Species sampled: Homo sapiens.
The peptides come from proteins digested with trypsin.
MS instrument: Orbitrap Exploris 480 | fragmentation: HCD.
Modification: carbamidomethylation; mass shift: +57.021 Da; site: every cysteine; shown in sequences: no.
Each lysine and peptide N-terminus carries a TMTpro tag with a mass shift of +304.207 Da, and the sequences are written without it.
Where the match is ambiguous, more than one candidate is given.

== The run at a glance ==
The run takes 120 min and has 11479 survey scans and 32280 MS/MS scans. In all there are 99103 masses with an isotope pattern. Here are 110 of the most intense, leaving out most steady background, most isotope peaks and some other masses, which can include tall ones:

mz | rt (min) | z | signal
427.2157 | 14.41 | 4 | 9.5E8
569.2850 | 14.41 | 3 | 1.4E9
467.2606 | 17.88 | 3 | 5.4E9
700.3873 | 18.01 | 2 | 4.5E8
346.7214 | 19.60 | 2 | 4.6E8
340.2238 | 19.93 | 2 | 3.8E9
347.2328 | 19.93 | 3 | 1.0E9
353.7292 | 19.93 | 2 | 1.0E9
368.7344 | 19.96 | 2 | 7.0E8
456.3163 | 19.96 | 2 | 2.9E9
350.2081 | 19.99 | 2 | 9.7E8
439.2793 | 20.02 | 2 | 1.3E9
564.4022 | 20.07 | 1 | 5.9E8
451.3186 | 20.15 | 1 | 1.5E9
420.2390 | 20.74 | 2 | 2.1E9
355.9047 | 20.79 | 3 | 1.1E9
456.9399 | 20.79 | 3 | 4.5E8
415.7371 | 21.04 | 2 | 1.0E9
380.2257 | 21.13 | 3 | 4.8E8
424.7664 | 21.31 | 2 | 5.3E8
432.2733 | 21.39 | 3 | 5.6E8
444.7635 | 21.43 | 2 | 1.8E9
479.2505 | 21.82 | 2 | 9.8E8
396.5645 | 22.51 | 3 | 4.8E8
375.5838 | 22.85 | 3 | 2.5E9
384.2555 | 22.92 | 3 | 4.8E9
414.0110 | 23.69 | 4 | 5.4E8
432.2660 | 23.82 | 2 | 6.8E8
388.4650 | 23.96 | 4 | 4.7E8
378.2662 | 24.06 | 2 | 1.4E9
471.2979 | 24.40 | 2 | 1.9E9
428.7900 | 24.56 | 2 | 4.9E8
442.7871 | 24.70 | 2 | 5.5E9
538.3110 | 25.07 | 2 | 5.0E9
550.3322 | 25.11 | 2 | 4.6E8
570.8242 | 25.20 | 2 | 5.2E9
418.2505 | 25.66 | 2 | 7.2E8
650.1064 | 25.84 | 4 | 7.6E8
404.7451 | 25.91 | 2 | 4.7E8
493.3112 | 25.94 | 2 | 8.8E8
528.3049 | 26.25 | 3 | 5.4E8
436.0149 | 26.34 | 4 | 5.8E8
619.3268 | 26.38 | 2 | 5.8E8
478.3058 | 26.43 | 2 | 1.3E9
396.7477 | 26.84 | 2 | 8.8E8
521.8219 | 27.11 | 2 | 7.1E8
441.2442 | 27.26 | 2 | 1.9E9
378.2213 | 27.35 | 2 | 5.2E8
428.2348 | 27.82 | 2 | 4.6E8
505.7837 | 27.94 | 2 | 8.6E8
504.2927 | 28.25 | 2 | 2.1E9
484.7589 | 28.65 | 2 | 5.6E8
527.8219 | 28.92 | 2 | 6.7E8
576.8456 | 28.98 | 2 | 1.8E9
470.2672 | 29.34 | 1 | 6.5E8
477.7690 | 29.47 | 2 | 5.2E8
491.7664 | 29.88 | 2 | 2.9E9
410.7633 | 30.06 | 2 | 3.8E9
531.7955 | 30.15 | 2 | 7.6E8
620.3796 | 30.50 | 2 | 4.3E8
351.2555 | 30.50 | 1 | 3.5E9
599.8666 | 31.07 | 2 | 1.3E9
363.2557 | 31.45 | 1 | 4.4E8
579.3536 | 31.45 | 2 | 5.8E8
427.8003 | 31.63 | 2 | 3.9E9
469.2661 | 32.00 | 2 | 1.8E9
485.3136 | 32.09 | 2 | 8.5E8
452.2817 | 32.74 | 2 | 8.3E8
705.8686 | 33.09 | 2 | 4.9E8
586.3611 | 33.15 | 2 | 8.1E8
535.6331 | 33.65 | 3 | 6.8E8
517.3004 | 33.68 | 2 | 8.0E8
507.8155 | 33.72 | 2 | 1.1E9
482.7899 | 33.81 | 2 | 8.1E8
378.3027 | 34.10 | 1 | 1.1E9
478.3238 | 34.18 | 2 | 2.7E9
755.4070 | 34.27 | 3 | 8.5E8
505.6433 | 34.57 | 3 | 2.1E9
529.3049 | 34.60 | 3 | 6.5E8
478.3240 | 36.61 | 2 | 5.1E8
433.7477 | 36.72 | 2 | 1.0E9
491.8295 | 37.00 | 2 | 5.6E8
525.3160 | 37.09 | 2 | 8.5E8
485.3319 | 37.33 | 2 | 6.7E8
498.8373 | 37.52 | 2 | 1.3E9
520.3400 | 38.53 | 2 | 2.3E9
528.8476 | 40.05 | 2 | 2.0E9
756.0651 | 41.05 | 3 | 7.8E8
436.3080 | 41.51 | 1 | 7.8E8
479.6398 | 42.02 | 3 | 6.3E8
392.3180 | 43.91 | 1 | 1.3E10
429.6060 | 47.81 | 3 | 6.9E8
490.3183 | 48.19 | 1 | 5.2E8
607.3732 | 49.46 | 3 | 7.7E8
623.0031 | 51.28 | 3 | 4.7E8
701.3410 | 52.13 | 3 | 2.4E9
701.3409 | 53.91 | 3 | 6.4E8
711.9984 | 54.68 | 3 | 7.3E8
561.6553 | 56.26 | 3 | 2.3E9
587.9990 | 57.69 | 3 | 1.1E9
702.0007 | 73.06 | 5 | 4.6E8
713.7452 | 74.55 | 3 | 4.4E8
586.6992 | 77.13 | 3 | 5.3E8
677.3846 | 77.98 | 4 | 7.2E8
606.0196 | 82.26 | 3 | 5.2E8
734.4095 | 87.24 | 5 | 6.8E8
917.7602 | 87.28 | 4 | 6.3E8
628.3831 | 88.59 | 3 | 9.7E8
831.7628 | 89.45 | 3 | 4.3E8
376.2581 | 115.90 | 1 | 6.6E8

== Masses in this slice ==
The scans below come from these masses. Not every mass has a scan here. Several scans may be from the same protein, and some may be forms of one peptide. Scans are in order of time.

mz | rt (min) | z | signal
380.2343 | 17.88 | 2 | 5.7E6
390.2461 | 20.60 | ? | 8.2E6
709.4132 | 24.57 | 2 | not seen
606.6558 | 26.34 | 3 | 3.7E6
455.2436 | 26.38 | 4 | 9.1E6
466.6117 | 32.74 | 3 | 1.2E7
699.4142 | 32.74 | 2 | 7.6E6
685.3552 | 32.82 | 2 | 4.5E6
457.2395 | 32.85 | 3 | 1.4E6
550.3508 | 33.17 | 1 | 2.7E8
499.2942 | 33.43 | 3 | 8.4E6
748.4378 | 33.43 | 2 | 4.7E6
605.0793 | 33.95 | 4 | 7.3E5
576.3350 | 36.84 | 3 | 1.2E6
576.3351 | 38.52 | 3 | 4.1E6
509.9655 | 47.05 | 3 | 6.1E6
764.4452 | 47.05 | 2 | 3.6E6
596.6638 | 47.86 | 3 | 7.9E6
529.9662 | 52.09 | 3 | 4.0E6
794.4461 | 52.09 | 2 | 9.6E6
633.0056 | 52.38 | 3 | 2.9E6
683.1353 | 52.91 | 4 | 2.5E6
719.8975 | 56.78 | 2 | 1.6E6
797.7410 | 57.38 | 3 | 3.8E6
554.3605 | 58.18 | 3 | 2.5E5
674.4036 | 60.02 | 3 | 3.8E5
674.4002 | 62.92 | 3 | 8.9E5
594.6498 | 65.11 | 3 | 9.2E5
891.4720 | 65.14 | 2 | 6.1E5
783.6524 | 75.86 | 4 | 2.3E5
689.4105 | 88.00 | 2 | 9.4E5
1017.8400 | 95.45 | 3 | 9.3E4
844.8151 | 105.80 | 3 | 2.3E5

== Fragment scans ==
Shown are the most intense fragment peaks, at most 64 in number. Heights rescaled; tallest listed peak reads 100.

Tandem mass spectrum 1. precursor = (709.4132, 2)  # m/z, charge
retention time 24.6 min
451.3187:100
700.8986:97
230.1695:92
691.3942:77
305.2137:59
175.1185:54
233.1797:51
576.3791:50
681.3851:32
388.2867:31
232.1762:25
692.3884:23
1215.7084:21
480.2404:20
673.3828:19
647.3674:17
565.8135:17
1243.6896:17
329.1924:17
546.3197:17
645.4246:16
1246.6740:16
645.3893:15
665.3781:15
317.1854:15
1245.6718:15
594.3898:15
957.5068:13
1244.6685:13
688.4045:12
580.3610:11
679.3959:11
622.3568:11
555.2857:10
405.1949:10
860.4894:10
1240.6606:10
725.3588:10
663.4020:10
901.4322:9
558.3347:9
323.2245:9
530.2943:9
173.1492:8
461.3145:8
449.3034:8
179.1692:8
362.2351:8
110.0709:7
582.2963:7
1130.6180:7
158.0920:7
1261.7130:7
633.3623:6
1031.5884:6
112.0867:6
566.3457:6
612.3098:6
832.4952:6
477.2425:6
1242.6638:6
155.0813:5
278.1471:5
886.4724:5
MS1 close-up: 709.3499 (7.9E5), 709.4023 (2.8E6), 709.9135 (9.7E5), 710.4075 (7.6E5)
Sequence: RAQAEQAALR - 99%
Matched peaks: 112.0867 R-NH3 immonium, 158.0920 y1-NH3+, 175.1185 y1+, 305.2137 whole tag, 461.3145 b1+, 530.2943 b7++, 558.3347 y5+, 565.8135 b8++, 622.3568 b9++, 700.8986 parent-NH3++, 832.4952 a5+, 860.4894 b5+, 886.4724 y8+, 957.5068 y9+, 1130.6180 b8+

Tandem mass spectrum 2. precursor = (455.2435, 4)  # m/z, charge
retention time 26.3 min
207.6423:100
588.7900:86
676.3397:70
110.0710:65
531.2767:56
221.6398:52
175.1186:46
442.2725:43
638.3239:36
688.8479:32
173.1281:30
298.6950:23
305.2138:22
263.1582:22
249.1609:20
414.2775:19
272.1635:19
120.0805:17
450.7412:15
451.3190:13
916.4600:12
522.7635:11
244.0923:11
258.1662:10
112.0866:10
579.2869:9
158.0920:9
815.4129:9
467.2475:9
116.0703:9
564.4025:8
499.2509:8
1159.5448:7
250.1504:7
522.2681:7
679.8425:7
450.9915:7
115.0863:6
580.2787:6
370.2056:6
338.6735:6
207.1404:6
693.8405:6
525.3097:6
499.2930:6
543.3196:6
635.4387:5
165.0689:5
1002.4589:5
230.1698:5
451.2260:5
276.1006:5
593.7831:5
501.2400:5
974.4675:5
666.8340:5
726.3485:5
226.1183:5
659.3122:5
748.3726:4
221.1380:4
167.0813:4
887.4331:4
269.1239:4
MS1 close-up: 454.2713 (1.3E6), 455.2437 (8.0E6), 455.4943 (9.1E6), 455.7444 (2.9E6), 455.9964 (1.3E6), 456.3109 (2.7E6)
Sequence: HTVDQTRPGAFER - 99%
Matched peaks: 110.0710 H immonium, 112.0866 R-NH3 immonium, 120.0805 F immonium, 158.0920 y1-NH3+, 175.1186 y1+, 221.6398 b1++, 226.1183 y3++, 244.0923 int DQ, 263.1582 b2-H2O++, 272.1635 b2++, 305.2138 whole tag, 338.6735 y6++, 370.2056 b4-H2O++, 414.2775 a1+, 442.2725 b1+, 450.7412 parent-H2O++++, 450.9915 parent-NH3++++, 451.2260 y3+, 467.2475 y8++, 501.2400 int DQTR, 522.2681 y4+, 522.7635 y9-NH3++, 525.3097 b2-H2O+, 531.2767 y9++, 543.3196 b2+, 579.2869 y5+, 580.2787 y10-NH3++, 588.7900 y10++, 638.3239 y11++, 659.3122 y6-NH3+, 676.3397 y6+, 679.8425 y12-H2O++, 688.8479 y12++, 815.4129 y7-NH3+, 916.4600 y8-NH3+, 1159.5448 y10-NH3+

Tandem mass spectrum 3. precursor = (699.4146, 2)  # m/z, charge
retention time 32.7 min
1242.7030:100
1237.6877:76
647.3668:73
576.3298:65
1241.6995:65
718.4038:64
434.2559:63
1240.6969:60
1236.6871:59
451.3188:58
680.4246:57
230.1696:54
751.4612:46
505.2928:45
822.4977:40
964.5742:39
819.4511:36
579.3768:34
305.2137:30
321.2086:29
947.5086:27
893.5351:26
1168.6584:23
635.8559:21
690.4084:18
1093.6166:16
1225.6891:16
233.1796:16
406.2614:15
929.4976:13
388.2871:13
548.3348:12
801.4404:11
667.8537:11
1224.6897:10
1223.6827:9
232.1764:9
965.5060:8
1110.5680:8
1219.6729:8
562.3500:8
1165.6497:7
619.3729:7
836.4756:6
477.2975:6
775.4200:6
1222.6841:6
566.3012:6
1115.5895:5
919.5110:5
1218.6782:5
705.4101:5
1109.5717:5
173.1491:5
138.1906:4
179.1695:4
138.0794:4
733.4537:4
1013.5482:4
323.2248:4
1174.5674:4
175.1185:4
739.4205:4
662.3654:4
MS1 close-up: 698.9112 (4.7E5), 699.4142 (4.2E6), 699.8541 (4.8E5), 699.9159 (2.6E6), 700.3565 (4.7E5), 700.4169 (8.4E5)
Sequence: EAAAATQK - 99%
Matched peaks: 305.2137 whole tag, 406.2614 a1+, 434.2559 b1+, 451.3188 y1+, 477.2975 a2+, 505.2928 b2+, 548.3348 a3+, 562.3500 y2-NH3+, 576.3298 b3+, 579.3768 y2+, 619.3729 a4+, 647.3668 b4+, 680.4246 y3+, 690.4084 parent-H2O++, 718.4038 b5+, 733.4537 y4-H2O+, 751.4612 y4+, 801.4404 b6-H2O+, 819.4511 b6+, 822.4977 y5+, 893.5351 y6+, 919.5110 a7+, 929.4976 b7-H2O+, 947.5086 b7+, 964.5742 y7+

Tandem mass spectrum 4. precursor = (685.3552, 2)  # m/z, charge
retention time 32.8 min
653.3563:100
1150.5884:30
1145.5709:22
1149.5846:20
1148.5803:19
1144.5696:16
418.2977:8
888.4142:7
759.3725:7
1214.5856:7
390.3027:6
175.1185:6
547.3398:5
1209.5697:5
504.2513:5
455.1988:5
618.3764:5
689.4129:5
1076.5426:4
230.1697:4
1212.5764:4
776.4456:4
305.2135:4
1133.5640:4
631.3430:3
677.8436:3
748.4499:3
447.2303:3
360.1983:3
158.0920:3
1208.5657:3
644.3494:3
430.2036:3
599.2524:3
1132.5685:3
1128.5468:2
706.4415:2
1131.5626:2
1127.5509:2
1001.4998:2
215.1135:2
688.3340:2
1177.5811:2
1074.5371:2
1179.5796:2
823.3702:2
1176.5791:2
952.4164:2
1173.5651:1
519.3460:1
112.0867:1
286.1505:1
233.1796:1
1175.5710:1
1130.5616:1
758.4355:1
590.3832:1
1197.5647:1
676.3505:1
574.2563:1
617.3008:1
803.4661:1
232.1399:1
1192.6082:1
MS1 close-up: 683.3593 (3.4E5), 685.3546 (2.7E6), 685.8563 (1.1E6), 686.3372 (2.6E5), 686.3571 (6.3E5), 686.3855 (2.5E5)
Sequence: IEAASM[Oxidation]SGAGR - 99%
Matched peaks: 112.0867 R-NH3 immonium, 158.0920 y1-NH3+, 175.1185 y1+, 215.1135 y2-NH3+, 232.1399 y2+, 286.1505 y3-NH3+, 305.2135 whole tag, 360.1983 y4+, 390.3027 a1+, 418.2977 b1+, 430.2036 y5-NH3+, 447.2303 y5+, 519.3460 a2+, 547.3398 b2+, 590.3832 a3+, 617.3008 y7-CH4SO+, 618.3764 b3+, 653.3563 parent-CH4SO++, 676.3505 parent-H2O++, 688.3340 y8-CH4SO+, 689.4129 b4+, 748.4499 a5+, 758.4355 b5-H2O+, 759.3725 y9-CH4SO+, 776.4456 b5+, 823.3702 y9+, 888.4142 y10-CH4SO+, 952.4164 y10+, 1177.5811 b10-H2O+

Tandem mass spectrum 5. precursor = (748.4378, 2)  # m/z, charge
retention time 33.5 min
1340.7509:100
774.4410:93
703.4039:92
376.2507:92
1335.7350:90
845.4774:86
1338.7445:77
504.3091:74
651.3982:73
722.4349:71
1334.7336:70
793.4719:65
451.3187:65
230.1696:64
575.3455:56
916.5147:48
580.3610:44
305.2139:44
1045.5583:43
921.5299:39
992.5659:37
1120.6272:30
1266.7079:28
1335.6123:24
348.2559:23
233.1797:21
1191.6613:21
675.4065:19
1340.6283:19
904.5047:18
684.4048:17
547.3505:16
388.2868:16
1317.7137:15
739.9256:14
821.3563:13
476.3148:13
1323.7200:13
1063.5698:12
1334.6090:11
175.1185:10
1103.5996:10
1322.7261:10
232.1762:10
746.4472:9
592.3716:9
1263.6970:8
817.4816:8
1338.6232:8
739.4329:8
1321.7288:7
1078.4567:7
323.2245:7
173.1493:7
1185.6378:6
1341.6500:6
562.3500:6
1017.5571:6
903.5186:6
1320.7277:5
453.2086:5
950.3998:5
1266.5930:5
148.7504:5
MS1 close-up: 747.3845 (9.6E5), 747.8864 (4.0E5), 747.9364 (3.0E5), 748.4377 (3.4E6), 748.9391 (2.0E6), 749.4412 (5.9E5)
Sequence: AQAQAAAEK - 99%
Matched peaks: 305.2139 whole tag, 348.2559 a1+, 376.2507 b1+, 451.3187 y1+, 476.3148 a2+, 504.3091 b2+, 547.3505 a3+, 562.3500 y2-H2O+, 575.3455 b3+, 580.3610 y2+, 651.3982 y3+, 675.4065 a4+, 703.4039 b4+, 722.4349 y4+, 739.4329 parent-H2O++, 739.9256 parent-NH3++, 746.4472 a5+, 774.4410 b5+, 793.4719 y5+, 817.4816 a6+, 845.4774 b6+, 903.5186 y6-H2O+, 904.5047 y6-NH3+, 916.5147 b7+, 921.5299 y6+, 992.5659 y7+, 1017.5571 a8+, 1045.5583 b8+, 1103.5996 y8-NH3+, 1120.6272 y8+

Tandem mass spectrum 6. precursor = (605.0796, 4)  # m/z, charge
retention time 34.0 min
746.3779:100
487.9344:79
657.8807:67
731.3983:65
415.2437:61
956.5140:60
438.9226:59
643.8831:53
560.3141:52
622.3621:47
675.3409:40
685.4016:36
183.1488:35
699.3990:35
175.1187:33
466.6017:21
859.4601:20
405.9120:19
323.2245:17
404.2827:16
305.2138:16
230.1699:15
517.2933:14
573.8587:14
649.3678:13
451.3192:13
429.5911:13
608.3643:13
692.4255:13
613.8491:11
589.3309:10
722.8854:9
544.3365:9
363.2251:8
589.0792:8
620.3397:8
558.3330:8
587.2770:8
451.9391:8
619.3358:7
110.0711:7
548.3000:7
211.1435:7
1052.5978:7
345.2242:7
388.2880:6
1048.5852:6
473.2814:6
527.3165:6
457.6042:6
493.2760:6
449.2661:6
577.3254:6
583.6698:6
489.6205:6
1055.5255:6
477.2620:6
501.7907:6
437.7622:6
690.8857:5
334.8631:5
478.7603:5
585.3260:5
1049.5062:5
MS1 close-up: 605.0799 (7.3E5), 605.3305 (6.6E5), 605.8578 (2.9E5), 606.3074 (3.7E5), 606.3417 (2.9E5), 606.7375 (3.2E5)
Sequence: RRQEQIQAM[Oxidation]PLADSQAVR - 99%
Matched peaks: 175.1187 y1+, 183.1488 int PL-CO, 211.1435 int PL, 305.2138 whole tag, 334.8631 b5+++, 345.2242 y3+, 415.2437 b7+++, 437.7622 b4++, 438.9226 b8+++, 473.2814 y4+, 478.7603 y9++, 487.9344 b9+++, 493.2760 b5-NH3++, 501.7907 b5++, 558.3330 b6++, 560.3141 y5+, 589.0792 parent-CH4SO++++, 589.3309 parent-CH4SO++++ iso1, 613.8491 b7-NH3++, 622.3621 b7++, 649.3678 b8-NH3++, 657.8807 b8++, 675.3409 y6+, 722.8854 b9-NH3++, 731.3983 b9++, 746.3779 y7+, 859.4601 y8+, 956.5140 y9+

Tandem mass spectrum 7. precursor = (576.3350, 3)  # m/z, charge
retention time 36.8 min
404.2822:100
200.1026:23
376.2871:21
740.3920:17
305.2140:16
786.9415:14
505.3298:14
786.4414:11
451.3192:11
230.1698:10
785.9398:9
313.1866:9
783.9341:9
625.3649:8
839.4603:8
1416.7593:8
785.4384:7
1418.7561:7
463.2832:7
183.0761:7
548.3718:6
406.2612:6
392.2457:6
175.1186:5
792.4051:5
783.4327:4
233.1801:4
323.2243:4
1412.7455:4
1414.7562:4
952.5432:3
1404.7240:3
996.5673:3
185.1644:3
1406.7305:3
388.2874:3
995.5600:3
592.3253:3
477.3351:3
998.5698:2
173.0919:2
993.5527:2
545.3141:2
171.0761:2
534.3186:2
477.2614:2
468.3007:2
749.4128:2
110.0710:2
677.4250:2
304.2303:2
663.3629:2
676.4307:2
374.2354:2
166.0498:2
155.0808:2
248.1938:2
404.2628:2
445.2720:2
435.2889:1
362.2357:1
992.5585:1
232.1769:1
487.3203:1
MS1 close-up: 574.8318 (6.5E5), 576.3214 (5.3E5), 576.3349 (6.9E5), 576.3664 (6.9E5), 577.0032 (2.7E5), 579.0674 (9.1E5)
Sequence: SAEAELQSKR - 90%
Matched peaks: 175.1186 y1+, 305.2140 whole tag, 392.2457 b1+, 435.2889 a2+, 445.2720 b2-H2O+, 463.2832 b2+, 468.3007 y5++, 592.3253 b3+, 663.3629 b4+, 677.4250 y3-NH3+, 792.4051 b5+

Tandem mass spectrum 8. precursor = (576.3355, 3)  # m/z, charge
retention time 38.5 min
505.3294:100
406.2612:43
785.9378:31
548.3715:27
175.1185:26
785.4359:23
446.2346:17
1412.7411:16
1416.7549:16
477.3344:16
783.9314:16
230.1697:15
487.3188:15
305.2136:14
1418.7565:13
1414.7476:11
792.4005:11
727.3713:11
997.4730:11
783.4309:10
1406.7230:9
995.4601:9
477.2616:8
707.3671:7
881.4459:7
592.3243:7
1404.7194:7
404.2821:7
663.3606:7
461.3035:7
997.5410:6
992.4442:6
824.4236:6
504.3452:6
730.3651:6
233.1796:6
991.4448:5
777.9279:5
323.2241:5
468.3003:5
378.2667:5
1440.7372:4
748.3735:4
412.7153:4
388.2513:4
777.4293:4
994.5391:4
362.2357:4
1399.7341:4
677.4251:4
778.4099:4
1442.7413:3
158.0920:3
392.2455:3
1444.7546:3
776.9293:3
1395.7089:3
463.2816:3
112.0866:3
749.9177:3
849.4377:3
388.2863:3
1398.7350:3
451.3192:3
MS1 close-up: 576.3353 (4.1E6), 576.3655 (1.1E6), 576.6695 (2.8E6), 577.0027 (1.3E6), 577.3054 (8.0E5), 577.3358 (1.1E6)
The same precursor as scan 7, but 2 min later. The peaks in common include that scan's b1+, b2+, b3+, b4+, b5+, y1+ and y5++.
Sequence: SAEAELQSKR - 90%
Matched peaks: 112.0866 R-NH3 immonium, 158.0920 y1-NH3+, 175.1185 y1+, 305.2136 whole tag, 392.2455 b1+, 463.2816 b2+, 468.3003 y5++, 592.3243 b3+, 663.3606 b4+, 677.4251 y3-NH3+, 792.4005 b5+

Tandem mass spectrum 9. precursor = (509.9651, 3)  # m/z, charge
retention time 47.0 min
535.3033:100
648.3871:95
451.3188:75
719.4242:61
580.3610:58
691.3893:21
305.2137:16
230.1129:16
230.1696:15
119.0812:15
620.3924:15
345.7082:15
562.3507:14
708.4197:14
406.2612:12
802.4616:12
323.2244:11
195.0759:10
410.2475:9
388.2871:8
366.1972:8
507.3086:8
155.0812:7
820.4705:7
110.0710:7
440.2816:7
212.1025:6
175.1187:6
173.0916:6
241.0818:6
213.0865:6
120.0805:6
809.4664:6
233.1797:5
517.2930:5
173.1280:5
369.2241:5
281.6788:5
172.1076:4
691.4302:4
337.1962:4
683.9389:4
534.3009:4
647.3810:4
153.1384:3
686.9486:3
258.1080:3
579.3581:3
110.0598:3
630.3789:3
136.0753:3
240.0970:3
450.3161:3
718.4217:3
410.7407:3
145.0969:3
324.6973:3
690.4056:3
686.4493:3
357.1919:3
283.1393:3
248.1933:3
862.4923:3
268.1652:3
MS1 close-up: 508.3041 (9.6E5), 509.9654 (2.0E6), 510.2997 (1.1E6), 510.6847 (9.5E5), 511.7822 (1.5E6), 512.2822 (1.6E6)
Sequence: TELATQEK - 99%
Matched peaks: 145.0969 int AT-CO, 155.0812 int AT-H2O, 173.0916 int AT, 212.1025 int TQ-H2O, 230.1129 int TQ, 240.0970 int QE-H2O, 258.1080 int QE, 281.6788 y2-H2O++, 305.2137 whole tag, 345.7082 y3-H2O++, 406.2612 b1+, 451.3188 y1+, 507.3086 a2+, 517.2930 b2-H2O+, 535.3033 b2+, 562.3507 y2-H2O+, 580.3610 y2+, 620.3924 a3+, 630.3789 b3-H2O+, 648.3871 b3+, 690.4056 y3-H2O+, 691.3893 y3-NH3+, 691.4302 a4+, 708.4197 y3+, 719.4242 b4+, 802.4616 b5-H2O+, 809.4664 y4+, 820.4705 b5+, 862.4923 y5-H2O+

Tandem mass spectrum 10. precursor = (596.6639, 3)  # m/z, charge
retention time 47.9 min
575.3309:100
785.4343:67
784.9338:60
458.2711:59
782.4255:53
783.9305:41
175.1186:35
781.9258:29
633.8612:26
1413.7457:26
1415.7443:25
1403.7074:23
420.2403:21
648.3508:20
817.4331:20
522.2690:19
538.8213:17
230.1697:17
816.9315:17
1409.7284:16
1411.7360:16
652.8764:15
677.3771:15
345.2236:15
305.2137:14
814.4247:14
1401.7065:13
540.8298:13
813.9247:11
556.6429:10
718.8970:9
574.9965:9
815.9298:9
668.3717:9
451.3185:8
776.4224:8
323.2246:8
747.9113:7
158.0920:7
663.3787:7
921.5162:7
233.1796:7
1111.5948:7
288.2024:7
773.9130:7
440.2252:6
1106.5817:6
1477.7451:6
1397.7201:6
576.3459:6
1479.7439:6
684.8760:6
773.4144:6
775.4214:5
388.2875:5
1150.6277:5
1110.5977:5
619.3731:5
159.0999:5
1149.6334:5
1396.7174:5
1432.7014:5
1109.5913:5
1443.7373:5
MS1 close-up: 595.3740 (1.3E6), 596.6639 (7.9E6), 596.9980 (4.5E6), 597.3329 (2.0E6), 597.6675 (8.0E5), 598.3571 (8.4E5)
Sequence: DLDKADSM[Oxidation]IR - 99%
Matched peaks: 158.0920 y1-NH3+, 175.1186 y1+, 288.2024 y2+, 305.2137 whole tag, 420.2403 b1+, 458.2711 y4-CH4SO+, 522.2690 y4+, 540.8298 b4++, 575.3309 parent-CH4SO+++, 576.3459 b5++, 633.8612 b6++, 648.3508 b3+, 652.8764 y9-CH4SO++, 668.3717 b7-H2O++, 677.3771 b7++, 684.8760 y9++

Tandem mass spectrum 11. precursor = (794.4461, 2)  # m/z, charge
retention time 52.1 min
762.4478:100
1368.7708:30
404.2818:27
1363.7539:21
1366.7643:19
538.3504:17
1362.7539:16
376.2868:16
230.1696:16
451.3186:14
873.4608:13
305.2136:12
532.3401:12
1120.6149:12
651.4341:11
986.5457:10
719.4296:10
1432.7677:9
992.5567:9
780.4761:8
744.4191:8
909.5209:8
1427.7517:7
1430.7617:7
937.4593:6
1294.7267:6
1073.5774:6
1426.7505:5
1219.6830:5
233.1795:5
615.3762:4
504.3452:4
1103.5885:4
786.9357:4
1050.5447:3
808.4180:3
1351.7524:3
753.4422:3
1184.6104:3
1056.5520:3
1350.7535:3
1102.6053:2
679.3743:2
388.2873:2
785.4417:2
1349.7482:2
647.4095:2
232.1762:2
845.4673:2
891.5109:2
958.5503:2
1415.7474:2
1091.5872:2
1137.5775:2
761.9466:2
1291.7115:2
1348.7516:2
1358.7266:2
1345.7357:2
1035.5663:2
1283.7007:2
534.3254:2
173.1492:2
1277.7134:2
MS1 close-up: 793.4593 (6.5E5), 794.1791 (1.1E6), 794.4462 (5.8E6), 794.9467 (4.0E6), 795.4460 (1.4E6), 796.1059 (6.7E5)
Sequence: VQM[Oxidation]EELSK - 99%
Matched peaks: 305.2136 whole tag, 376.2868 a1+, 404.2818 b1+, 451.3186 y1+, 504.3452 a2+, 532.3401 b2+, 538.3504 y2+, 615.3762 b3-CH4SO+, 651.4341 y3+, 679.3743 b3+, 744.4191 b4-CH4SO+, 762.4478 parent-CH4SO++, 780.4761 y4+, 785.4417 parent-H2O++, 808.4180 b4+, 873.4608 b5-CH4SO+, 891.5109 y5-H2O+, 909.5209 y5+, 937.4593 b5+, 986.5457 b6-CH4SO+, 992.5567 y6-CH4SO+, 1050.5447 b6+, 1056.5520 y6+, 1073.5774 b7-CH4SO+, 1120.6149 y7-CH4SO+, 1137.5775 b7+, 1184.6104 y7+

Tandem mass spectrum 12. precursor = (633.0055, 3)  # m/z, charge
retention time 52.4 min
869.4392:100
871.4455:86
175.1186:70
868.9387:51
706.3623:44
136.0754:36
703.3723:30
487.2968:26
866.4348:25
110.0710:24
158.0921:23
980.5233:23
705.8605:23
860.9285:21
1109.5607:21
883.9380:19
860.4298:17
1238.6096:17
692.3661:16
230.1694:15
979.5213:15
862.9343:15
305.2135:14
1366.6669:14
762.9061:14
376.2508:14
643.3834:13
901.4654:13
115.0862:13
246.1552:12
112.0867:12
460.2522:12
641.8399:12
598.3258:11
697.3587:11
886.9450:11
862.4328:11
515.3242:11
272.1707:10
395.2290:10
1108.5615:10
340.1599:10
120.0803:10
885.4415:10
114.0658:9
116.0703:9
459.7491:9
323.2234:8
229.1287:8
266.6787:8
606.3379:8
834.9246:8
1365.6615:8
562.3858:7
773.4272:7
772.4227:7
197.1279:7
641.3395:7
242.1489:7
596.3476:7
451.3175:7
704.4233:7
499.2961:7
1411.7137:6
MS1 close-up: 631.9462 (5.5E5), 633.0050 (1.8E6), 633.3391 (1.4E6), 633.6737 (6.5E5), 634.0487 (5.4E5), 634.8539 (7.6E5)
Sequence: ARQEELYSELQAR - 99%
Matched peaks: 112.0867 R-NH3 immonium, 136.0754 Y immonium, 158.0921 y1-NH3+, 175.1186 y1+, 229.1287 y2-NH3+, 246.1552 y2+, 266.6787 b2++, 305.2135 whole tag, 376.2508 b1+, 395.2290 b4++, 459.7491 b5++, 487.2968 y4+, 515.3242 b2-NH3+, 598.3258 y5-H2O+, 641.3395 b8++, 643.3834 b3-NH3+, 703.3723 y6+, 705.8605 b9++, 772.4227 b4-NH3+, 773.4272 b4-NH3+ iso1, 866.4348 y7+, 901.4654 b5-NH3+, 979.5213 y8+, 1108.5615 y9+, 1365.6615 y11+

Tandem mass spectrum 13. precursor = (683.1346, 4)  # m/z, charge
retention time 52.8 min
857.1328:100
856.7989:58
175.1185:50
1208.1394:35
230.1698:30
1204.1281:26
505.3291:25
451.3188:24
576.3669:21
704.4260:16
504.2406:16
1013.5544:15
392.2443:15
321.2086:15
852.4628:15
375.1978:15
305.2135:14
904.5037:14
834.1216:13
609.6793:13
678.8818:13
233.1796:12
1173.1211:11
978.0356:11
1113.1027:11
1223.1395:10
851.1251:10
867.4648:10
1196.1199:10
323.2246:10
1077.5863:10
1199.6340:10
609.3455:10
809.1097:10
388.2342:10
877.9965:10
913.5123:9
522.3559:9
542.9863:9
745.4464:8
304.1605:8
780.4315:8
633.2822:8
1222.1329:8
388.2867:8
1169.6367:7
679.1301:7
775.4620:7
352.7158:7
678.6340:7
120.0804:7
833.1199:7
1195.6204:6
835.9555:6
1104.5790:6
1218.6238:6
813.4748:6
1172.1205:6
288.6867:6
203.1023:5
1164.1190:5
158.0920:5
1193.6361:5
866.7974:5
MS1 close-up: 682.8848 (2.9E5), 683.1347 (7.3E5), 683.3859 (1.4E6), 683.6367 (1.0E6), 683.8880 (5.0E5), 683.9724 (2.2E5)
Sequence: SLAQAEAEKQKEEAER - 99%
Matched peaks: 158.0920 y1-NH3+, 175.1185 y1+, 304.1605 y2+, 305.2135 whole tag, 375.1978 y3+, 392.2443 b1+, 504.2406 y4+, 505.3291 b2+, 576.3669 b3+, 609.3455 y10+++, 609.6793 y10+++ iso1, 633.2822 y5+, 678.6340 parent-H2O++++, 678.8818 parent-NH3++++, 679.1301 parent-NH3++++ iso1, 704.4260 b4+, 775.4620 b5+, 813.4748 y8++, 877.9965 y9++, 904.5037 b6+, 913.5123 y10++, 978.0356 y11++, 1013.5544 y12++, 1077.5863 y13++, 1104.5790 b8+, 1113.1027 y14++, 1169.6367 y15++, 1193.6361 y7+

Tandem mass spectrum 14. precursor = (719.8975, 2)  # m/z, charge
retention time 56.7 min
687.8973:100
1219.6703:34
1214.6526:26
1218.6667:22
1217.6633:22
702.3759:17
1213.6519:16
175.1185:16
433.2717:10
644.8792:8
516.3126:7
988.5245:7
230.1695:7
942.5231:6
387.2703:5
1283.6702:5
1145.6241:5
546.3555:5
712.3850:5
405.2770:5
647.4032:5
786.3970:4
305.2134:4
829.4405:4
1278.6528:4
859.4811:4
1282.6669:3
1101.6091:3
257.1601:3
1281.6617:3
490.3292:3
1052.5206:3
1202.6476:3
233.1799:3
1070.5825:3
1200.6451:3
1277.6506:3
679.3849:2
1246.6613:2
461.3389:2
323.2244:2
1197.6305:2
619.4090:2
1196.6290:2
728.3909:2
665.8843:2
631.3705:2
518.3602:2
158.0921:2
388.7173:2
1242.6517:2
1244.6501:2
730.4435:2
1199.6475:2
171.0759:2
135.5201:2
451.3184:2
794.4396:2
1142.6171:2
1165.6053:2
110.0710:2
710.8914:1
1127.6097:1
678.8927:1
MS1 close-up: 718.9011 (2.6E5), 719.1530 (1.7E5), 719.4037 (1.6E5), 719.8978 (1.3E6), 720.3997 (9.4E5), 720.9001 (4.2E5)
Sequence: QITM[Oxidation]EELVR - 99%
Matched peaks: 158.0921 y1-NH3+, 175.1185 y1+, 257.1601 y2-NH3+, 305.2134 whole tag, 387.2703 y3+, 405.2770 a1+, 433.2717 b1+, 516.3126 y4+, 518.3602 a2+, 546.3555 b2+, 619.4090 a3+, 647.4032 b3+, 687.8973 parent-CH4SO++, 710.8914 parent-H2O++, 728.3909 y6-CH4SO+, 730.4435 b4-CH4SO+, 794.4396 b4+, 829.4405 y7-CH4SO+, 859.4811 b5-CH4SO+, 942.5231 y8-CH4SO+, 988.5245 b6-CH4SO+, 1052.5206 b6+, 1101.6091 b7-CH4SO+, 1165.6053 b7+, 1246.6613 b8-H2O+

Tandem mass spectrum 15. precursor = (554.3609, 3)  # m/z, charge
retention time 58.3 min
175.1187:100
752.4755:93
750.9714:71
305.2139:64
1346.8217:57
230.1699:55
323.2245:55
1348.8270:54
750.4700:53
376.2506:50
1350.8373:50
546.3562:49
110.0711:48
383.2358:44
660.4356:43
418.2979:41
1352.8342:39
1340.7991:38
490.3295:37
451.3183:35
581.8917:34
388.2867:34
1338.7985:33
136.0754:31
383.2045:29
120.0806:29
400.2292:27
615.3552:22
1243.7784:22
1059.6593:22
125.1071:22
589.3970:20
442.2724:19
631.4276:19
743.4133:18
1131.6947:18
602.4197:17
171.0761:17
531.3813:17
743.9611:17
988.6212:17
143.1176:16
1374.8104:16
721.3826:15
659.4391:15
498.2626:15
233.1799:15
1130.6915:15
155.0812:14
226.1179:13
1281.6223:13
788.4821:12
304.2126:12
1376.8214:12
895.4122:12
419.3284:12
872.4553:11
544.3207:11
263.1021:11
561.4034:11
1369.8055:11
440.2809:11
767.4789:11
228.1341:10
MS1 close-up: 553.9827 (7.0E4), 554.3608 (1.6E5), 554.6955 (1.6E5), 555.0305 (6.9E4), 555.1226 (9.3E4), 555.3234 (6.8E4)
Sequence: LLAAGKVPQR - 99%
Matched peaks: 175.1187 y1+, 305.2139 whole tag, 383.2045 y3-NH3+, 400.2292 y3+, 418.2979 b1+, 531.3813 b2+, 581.8917 b6++, 602.4197 b3+, 631.4276 b7++, 988.6212 y6+, 1059.6593 y7+, 1130.6915 y8+, 1131.6947 y8+ iso1, 1243.7784 y9+

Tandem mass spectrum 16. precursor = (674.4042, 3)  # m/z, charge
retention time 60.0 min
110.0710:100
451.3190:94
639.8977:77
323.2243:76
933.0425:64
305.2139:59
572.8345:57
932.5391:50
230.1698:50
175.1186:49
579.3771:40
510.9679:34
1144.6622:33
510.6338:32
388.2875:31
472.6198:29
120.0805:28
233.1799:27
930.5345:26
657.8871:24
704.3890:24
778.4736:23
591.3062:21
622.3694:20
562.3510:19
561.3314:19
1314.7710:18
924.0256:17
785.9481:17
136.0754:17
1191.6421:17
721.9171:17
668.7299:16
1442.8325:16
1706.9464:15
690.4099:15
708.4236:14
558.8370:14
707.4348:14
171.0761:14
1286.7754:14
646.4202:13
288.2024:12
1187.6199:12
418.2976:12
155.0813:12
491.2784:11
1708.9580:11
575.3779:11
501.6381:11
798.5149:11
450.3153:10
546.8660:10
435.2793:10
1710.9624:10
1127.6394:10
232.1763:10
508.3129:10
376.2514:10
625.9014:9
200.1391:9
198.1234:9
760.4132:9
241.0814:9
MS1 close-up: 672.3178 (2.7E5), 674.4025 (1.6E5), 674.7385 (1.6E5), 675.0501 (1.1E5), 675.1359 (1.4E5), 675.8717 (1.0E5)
Sequence: LRLQAEEVAQQK - 99%
Matched peaks: 305.2139 whole tag, 418.2976 b1+, 435.2793 b5-NH3++, 451.3190 y1+, 508.3129 b6++, 562.3510 y2-NH3+, 572.8345 b7++, 579.3771 y2+, 622.3694 b8++, 657.8871 b9++, 668.7299 parent-NH3+++, 690.4099 y3-NH3+, 707.4348 y3+, 721.9171 b10++, 778.4736 y4+, 785.9481 b11++, 798.5149 b4-NH3+, 1127.6394 b7-NH3+, 1144.6622 b7+, 1286.7754 a9+, 1314.7710 b9+, 1442.8325 b10+

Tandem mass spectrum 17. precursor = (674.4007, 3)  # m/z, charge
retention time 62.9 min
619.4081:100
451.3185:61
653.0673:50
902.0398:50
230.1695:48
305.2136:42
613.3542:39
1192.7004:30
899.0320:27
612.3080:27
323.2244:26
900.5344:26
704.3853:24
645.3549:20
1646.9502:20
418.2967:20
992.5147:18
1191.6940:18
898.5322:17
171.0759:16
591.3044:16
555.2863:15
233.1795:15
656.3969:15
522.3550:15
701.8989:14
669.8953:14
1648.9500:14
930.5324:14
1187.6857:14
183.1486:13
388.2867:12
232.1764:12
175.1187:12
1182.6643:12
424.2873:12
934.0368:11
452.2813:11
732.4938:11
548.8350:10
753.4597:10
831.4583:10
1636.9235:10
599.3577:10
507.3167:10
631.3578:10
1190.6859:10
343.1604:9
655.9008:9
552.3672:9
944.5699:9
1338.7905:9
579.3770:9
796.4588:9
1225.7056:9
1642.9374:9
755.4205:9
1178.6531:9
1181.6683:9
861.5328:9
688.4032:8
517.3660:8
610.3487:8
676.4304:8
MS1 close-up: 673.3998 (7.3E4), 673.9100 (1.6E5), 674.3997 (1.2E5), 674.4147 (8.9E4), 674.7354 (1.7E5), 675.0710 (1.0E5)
Sequence: FKEM[Oxidation]ELPAK - 99%
Matched peaks: 305.2136 whole tag, 424.2873 a1+, 451.3185 y1+, 452.2813 b1+, 507.3167 b3++, 522.3550 y2+, 619.4081 y3+, 645.3549 b5++, 653.0673 parent-CH4SO+++, 701.8989 b6++, 732.4938 y4+, 861.5328 y5+, 944.5699 y6-CH4SO+, 1225.7056 b5-CH4SO+, 1338.7905 b6-CH4SO+

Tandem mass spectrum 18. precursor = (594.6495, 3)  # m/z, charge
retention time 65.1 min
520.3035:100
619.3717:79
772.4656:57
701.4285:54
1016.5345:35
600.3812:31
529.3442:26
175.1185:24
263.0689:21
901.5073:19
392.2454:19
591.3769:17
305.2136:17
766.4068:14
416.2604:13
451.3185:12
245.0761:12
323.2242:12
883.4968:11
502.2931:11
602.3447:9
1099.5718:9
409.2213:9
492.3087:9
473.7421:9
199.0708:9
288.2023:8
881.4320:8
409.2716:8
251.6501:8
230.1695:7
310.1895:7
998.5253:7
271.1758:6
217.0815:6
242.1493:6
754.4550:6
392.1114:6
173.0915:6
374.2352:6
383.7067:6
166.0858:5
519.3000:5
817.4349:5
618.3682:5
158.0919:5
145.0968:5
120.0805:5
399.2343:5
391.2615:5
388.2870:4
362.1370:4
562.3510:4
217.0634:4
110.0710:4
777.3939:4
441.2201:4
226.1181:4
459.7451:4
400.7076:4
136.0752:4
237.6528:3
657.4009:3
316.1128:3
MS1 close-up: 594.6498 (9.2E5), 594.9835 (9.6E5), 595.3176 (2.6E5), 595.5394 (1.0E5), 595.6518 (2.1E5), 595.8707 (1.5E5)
Sequence: SQVM[Oxidation]DEATALQLR - 99%
Matched peaks: 145.0968 int AT-CO, 158.0919 y1-NH3+, 173.0915 int AT, 175.1185 y1+, 217.0815 int DE-CO, 242.1493 int LQ, 245.0761 int DE, 263.0689 int M[Oxidation]D, 271.1758 y2-NH3+, 288.2023 y2+, 305.2136 whole tag, 316.1128 int DEA, 362.1370 int VM[Oxidation]D, 392.1114 int M[Oxidation]DE, 392.2454 b1+, 399.2343 y3-NH3+, 416.2604 y3+, 492.3087 a2+, 502.2931 b2-H2O+, 520.3035 b2+, 529.3442 y4+, 591.3769 a3+, 600.3812 y5+, 602.3447 b3-NH3+, 619.3717 b3+, 701.4285 y6+, 754.4550 y7-H2O+, 766.4068 b4+, 772.4656 y7+, 817.4349 b5-CH4SO+, 881.4320 b5+, 883.4968 y8-H2O+, 901.5073 y8+, 998.5253 y9-H2O+, 1016.5345 y9+, 1099.5718 y10-CH4SO+

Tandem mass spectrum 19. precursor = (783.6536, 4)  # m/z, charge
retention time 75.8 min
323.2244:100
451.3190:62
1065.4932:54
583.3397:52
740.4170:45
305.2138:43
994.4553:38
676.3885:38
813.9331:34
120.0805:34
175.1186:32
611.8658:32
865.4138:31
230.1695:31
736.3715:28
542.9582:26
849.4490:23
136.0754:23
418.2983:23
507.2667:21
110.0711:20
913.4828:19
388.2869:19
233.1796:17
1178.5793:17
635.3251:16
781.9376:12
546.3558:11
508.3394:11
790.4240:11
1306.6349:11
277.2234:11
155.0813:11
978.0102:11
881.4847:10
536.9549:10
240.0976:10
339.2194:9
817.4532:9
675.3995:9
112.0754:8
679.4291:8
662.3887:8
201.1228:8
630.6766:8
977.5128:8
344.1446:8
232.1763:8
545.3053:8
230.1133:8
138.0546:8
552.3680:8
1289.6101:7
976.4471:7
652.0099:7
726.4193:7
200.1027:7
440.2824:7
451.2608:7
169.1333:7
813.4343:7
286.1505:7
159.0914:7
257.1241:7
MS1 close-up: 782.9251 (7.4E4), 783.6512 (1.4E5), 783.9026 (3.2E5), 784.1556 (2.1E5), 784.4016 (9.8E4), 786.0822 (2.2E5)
Sequence: LQEDKEQM[Oxidation]AQQLAEETQGFQR - 99%
Matched peaks: 120.0805 F immonium, 175.1186 y1+, 200.1027 int AQ, 230.1133 int TQ, 257.1241 int QQ, 286.1505 y2-NH3+, 305.2138 whole tag, 418.2983 b1+, 507.2667 y4+, 546.3558 b2+, 611.8658 b5++, 635.3251 y5+, 675.3995 b3+, 676.3885 b6++, 736.3715 y6+, 740.4170 b7++, 790.4240 b4+, 813.9331 b8++, 849.4490 b9++, 865.4138 y7+, 913.4828 b10++, 976.4471 y8-H2O+, 977.5128 b11++, 978.0102 b11++ iso1, 994.4553 y8+, 1065.4932 y9+, 1178.5793 y10+, 1289.6101 y11-NH3+, 1306.6349 y11+

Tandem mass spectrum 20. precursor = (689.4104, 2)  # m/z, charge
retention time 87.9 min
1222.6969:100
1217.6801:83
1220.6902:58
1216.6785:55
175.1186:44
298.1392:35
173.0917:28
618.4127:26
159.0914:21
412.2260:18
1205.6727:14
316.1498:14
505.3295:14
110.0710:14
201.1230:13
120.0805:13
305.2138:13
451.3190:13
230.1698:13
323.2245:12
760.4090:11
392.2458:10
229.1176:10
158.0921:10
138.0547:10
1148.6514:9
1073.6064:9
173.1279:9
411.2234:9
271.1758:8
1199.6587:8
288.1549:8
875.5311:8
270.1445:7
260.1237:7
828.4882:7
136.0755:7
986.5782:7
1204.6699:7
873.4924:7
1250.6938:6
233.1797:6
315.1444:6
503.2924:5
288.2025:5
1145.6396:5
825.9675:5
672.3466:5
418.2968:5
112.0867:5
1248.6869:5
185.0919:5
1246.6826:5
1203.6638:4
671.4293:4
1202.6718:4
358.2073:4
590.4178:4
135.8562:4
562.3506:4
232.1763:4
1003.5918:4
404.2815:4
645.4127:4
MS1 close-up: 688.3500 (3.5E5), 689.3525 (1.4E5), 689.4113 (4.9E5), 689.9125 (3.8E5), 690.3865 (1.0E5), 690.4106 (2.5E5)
Sequence: SLLAWQSLR - 99%
Matched peaks: 112.0867 R-NH3 immonium, 158.0921 y1-NH3+, 159.0914 W immonium, 175.1186 y1+, 271.1758 y2-NH3+, 288.2025 y2+, 305.2138 whole tag, 358.2073 y3-NH3+, 392.2458 b1+, 503.2924 y4+, 505.3295 b2+, 590.4178 a3+, 618.4127 b3+, 672.3466 y5-NH3+, 760.4090 y6+, 873.4924 y7+, 875.5311 b5+, 986.5782 y8+, 1003.5918 b6+

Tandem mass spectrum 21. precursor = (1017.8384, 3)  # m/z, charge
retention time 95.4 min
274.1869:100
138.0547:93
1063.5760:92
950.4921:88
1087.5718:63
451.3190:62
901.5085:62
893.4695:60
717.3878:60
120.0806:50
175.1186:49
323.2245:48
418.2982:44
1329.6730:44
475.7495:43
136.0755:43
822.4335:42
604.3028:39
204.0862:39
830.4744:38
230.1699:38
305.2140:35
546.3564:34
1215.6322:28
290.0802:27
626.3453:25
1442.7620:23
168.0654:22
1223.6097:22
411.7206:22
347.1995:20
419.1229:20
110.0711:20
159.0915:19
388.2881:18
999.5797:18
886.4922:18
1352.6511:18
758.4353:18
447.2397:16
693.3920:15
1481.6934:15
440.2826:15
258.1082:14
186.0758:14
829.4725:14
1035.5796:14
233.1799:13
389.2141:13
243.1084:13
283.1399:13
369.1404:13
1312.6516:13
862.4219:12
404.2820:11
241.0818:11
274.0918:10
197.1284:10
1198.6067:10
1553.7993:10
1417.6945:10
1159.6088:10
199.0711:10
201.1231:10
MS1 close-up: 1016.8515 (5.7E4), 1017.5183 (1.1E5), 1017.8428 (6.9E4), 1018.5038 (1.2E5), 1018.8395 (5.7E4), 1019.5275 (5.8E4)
Sequence: LQM[Oxidation]EAGLCEEQLNQADALLQSDVR - 99%
Matched peaks: 175.1186 y1+, 243.1084 int NQ, 258.1082 int EQ, 274.1869 y2+, 290.0802 int CE, 305.2140 whole tag, 389.2141 y3+, 418.2982 b1+, 419.1229 int CEE, 546.3564 b2+, 604.3028 y5+, 693.3920 b3+, 717.3878 y6+, 758.4353 b4-CH4SO+, 822.4335 b4+, 829.4725 b5-CH4SO+, 830.4744 y7+, 886.4922 b6-CH4SO+, 893.4695 b5+, 901.5085 y8+, 950.4921 b6+, 999.5797 b7-CH4SO+, 1035.5796 a7+, 1063.5760 b7+, 1087.5718 y10+, 1159.6088 b8-CH4SO+, 1198.6067 y11-NH3+, 1215.6322 y11+, 1223.6097 b8+, 1312.6516 y12-NH3+, 1329.6730 y12+, 1352.6511 b9+, 1417.6945 b10-CH4SO+, 1442.7620 y13+, 1481.6934 b10+, 1553.7993 y14-NH3+

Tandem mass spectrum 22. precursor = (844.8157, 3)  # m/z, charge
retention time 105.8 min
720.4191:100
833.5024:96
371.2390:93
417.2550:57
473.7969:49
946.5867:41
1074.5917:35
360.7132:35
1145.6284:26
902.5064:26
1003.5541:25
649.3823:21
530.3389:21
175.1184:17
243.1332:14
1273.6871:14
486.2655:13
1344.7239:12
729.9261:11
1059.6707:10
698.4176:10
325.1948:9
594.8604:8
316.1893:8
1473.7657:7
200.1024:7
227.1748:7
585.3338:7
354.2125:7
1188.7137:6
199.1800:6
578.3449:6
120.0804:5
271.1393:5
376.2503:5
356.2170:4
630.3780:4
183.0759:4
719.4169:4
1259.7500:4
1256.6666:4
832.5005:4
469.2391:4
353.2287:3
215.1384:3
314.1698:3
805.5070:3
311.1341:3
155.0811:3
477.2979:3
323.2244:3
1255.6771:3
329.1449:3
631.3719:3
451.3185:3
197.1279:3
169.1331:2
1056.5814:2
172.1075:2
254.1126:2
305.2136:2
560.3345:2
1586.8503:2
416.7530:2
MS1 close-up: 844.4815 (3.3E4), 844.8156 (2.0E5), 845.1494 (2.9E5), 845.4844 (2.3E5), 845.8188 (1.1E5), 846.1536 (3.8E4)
Sequence: ATTAALLLEAQAATGFLVDPVR - 99%
Matched peaks: 120.0804 F immonium, 169.1331 int PV-CO, 172.1075 int AQ-CO, 175.1184 y1+, 197.1279 int PV, 199.1800 int LL-CO, 200.1024 int AQ, 215.1384 int LE-CO, 227.1748 int LL, 243.1332 int LE, 271.1393 int AQA, 305.2136 whole tag, 311.1341 int EAQ-H2O, 314.1698 int LEA, 329.1449 int EAQ, 353.2287 y3-H2O+, 354.2125 y3-NH3+, 356.2170 int LLE, 371.2390 y3+, 376.2503 b1+, 469.2391 y4-NH3+, 477.2979 b2+, 486.2655 y4+, 560.3345 b3-H2O+, 578.3449 b3+, 585.3338 y5+, 631.3719 b4-H2O+, 649.3823 b4+, 698.4176 y6+, 720.4191 b5+, 805.5070 a6+, 833.5024 b6+, 902.5064 y8+, 946.5867 b7+, 1003.5541 y9+, 1056.5814 y10-H2O+, 1059.6707 b8+, 1074.5917 y10+, 1145.6284 y11+, 1188.7137 b9+, 1255.6771 y12-H2O+, 1256.6666 y12-NH3+, 1259.7500 b10+, 1273.6871 y12+, 1344.7239 y13+, 1473.7657 y14+, 1586.8503 y15+

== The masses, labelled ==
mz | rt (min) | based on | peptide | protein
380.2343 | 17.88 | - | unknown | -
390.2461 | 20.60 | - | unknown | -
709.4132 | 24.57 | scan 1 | RAQAEQAALR | PLEC
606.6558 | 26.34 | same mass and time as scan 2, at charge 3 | HTVDQTRPGAFER | LRP1
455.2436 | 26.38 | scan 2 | HTVDQTRPGAFER | LRP1
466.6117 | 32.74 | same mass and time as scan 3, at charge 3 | EAAAATQK | PLEC
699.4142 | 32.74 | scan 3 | EAAAATQK | PLEC
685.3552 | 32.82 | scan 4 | IEAASM[Oxidation]SGAGR | LRP1
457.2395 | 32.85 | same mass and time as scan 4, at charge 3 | IEAASM[Oxidation]SGAGR | LRP1
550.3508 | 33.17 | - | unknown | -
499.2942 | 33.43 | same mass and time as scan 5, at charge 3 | AQAQAAAEK | PLEC
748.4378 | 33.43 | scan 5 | AQAQAAAEK | PLEC
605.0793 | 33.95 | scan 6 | RRQEQIQAM[Oxidation]PLADSQAVR | PLEC
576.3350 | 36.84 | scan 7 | SAEAELQSKR | PLEC
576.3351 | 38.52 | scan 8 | SAEAELQSKR | PLEC
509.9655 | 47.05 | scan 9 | TELATQEK | PLEC
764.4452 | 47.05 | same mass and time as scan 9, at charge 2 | TELATQEK | PLEC
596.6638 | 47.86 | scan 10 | DLDKADSM[Oxidation]IR | PLEC
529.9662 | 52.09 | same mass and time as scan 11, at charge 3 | VQM[Oxidation]EELSK | PLEC
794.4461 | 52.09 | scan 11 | VQM[Oxidation]EELSK | PLEC
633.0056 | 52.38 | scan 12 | ARQEELYSELQAR | PLEC
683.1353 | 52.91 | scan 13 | SLAQAEAEKQKEEAER | PLEC
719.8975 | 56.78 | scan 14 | QITM[Oxidation]EELVR | PLEC
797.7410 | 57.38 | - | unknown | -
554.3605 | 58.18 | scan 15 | LLAAGKVPQR | PLEC
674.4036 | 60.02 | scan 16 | LRLQAEEVAQQK | PLEC
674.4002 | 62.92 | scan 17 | FKEM[Oxidation]ELPAK | PLEC
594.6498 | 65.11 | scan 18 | SQVM[Oxidation]DEATALQLR | PLEC
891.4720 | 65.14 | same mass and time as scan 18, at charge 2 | SQVM[Oxidation]DEATALQLR | PLEC
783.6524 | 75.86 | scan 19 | LQEDKEQM[Oxidation]AQQLAEETQGFQR | PLEC
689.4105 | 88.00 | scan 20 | SLLAWQSLR | PLEC
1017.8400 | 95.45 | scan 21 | LQM[Oxidation]EAGLCEEQLNQADALLQSDVR | PLEC
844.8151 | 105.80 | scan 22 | ATTAALLLEAQAATGFLVDPVR | PLEC

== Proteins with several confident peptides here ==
- Scans 1, 3, 5, 6, 7, 8, 9, 10, 11, 12, 13, 14, 15, 16, 17, 18, 19, 20, 21 and 22: 19 peptides of Plectin (PLEC, Q15149). These scans cover residues 461-469, 538-571, 578-587, 1029-1037, 1365-1382, 1710-1719, 1781-1808, 1879-1886, 2266-2274, 2286-2295, 2372-2379, 2483-2503, 2557-2564, 3356-3368, 3519-3540 and 4028-4049 of its 4684 residues.
- Scans 2 and 4: 2 peptides of Prolow-density lipoprotein receptor-related protein 1 (LRP1, Q07954). These scans cover residues 1413-1423 and 2310-2322 of its 4544 residues.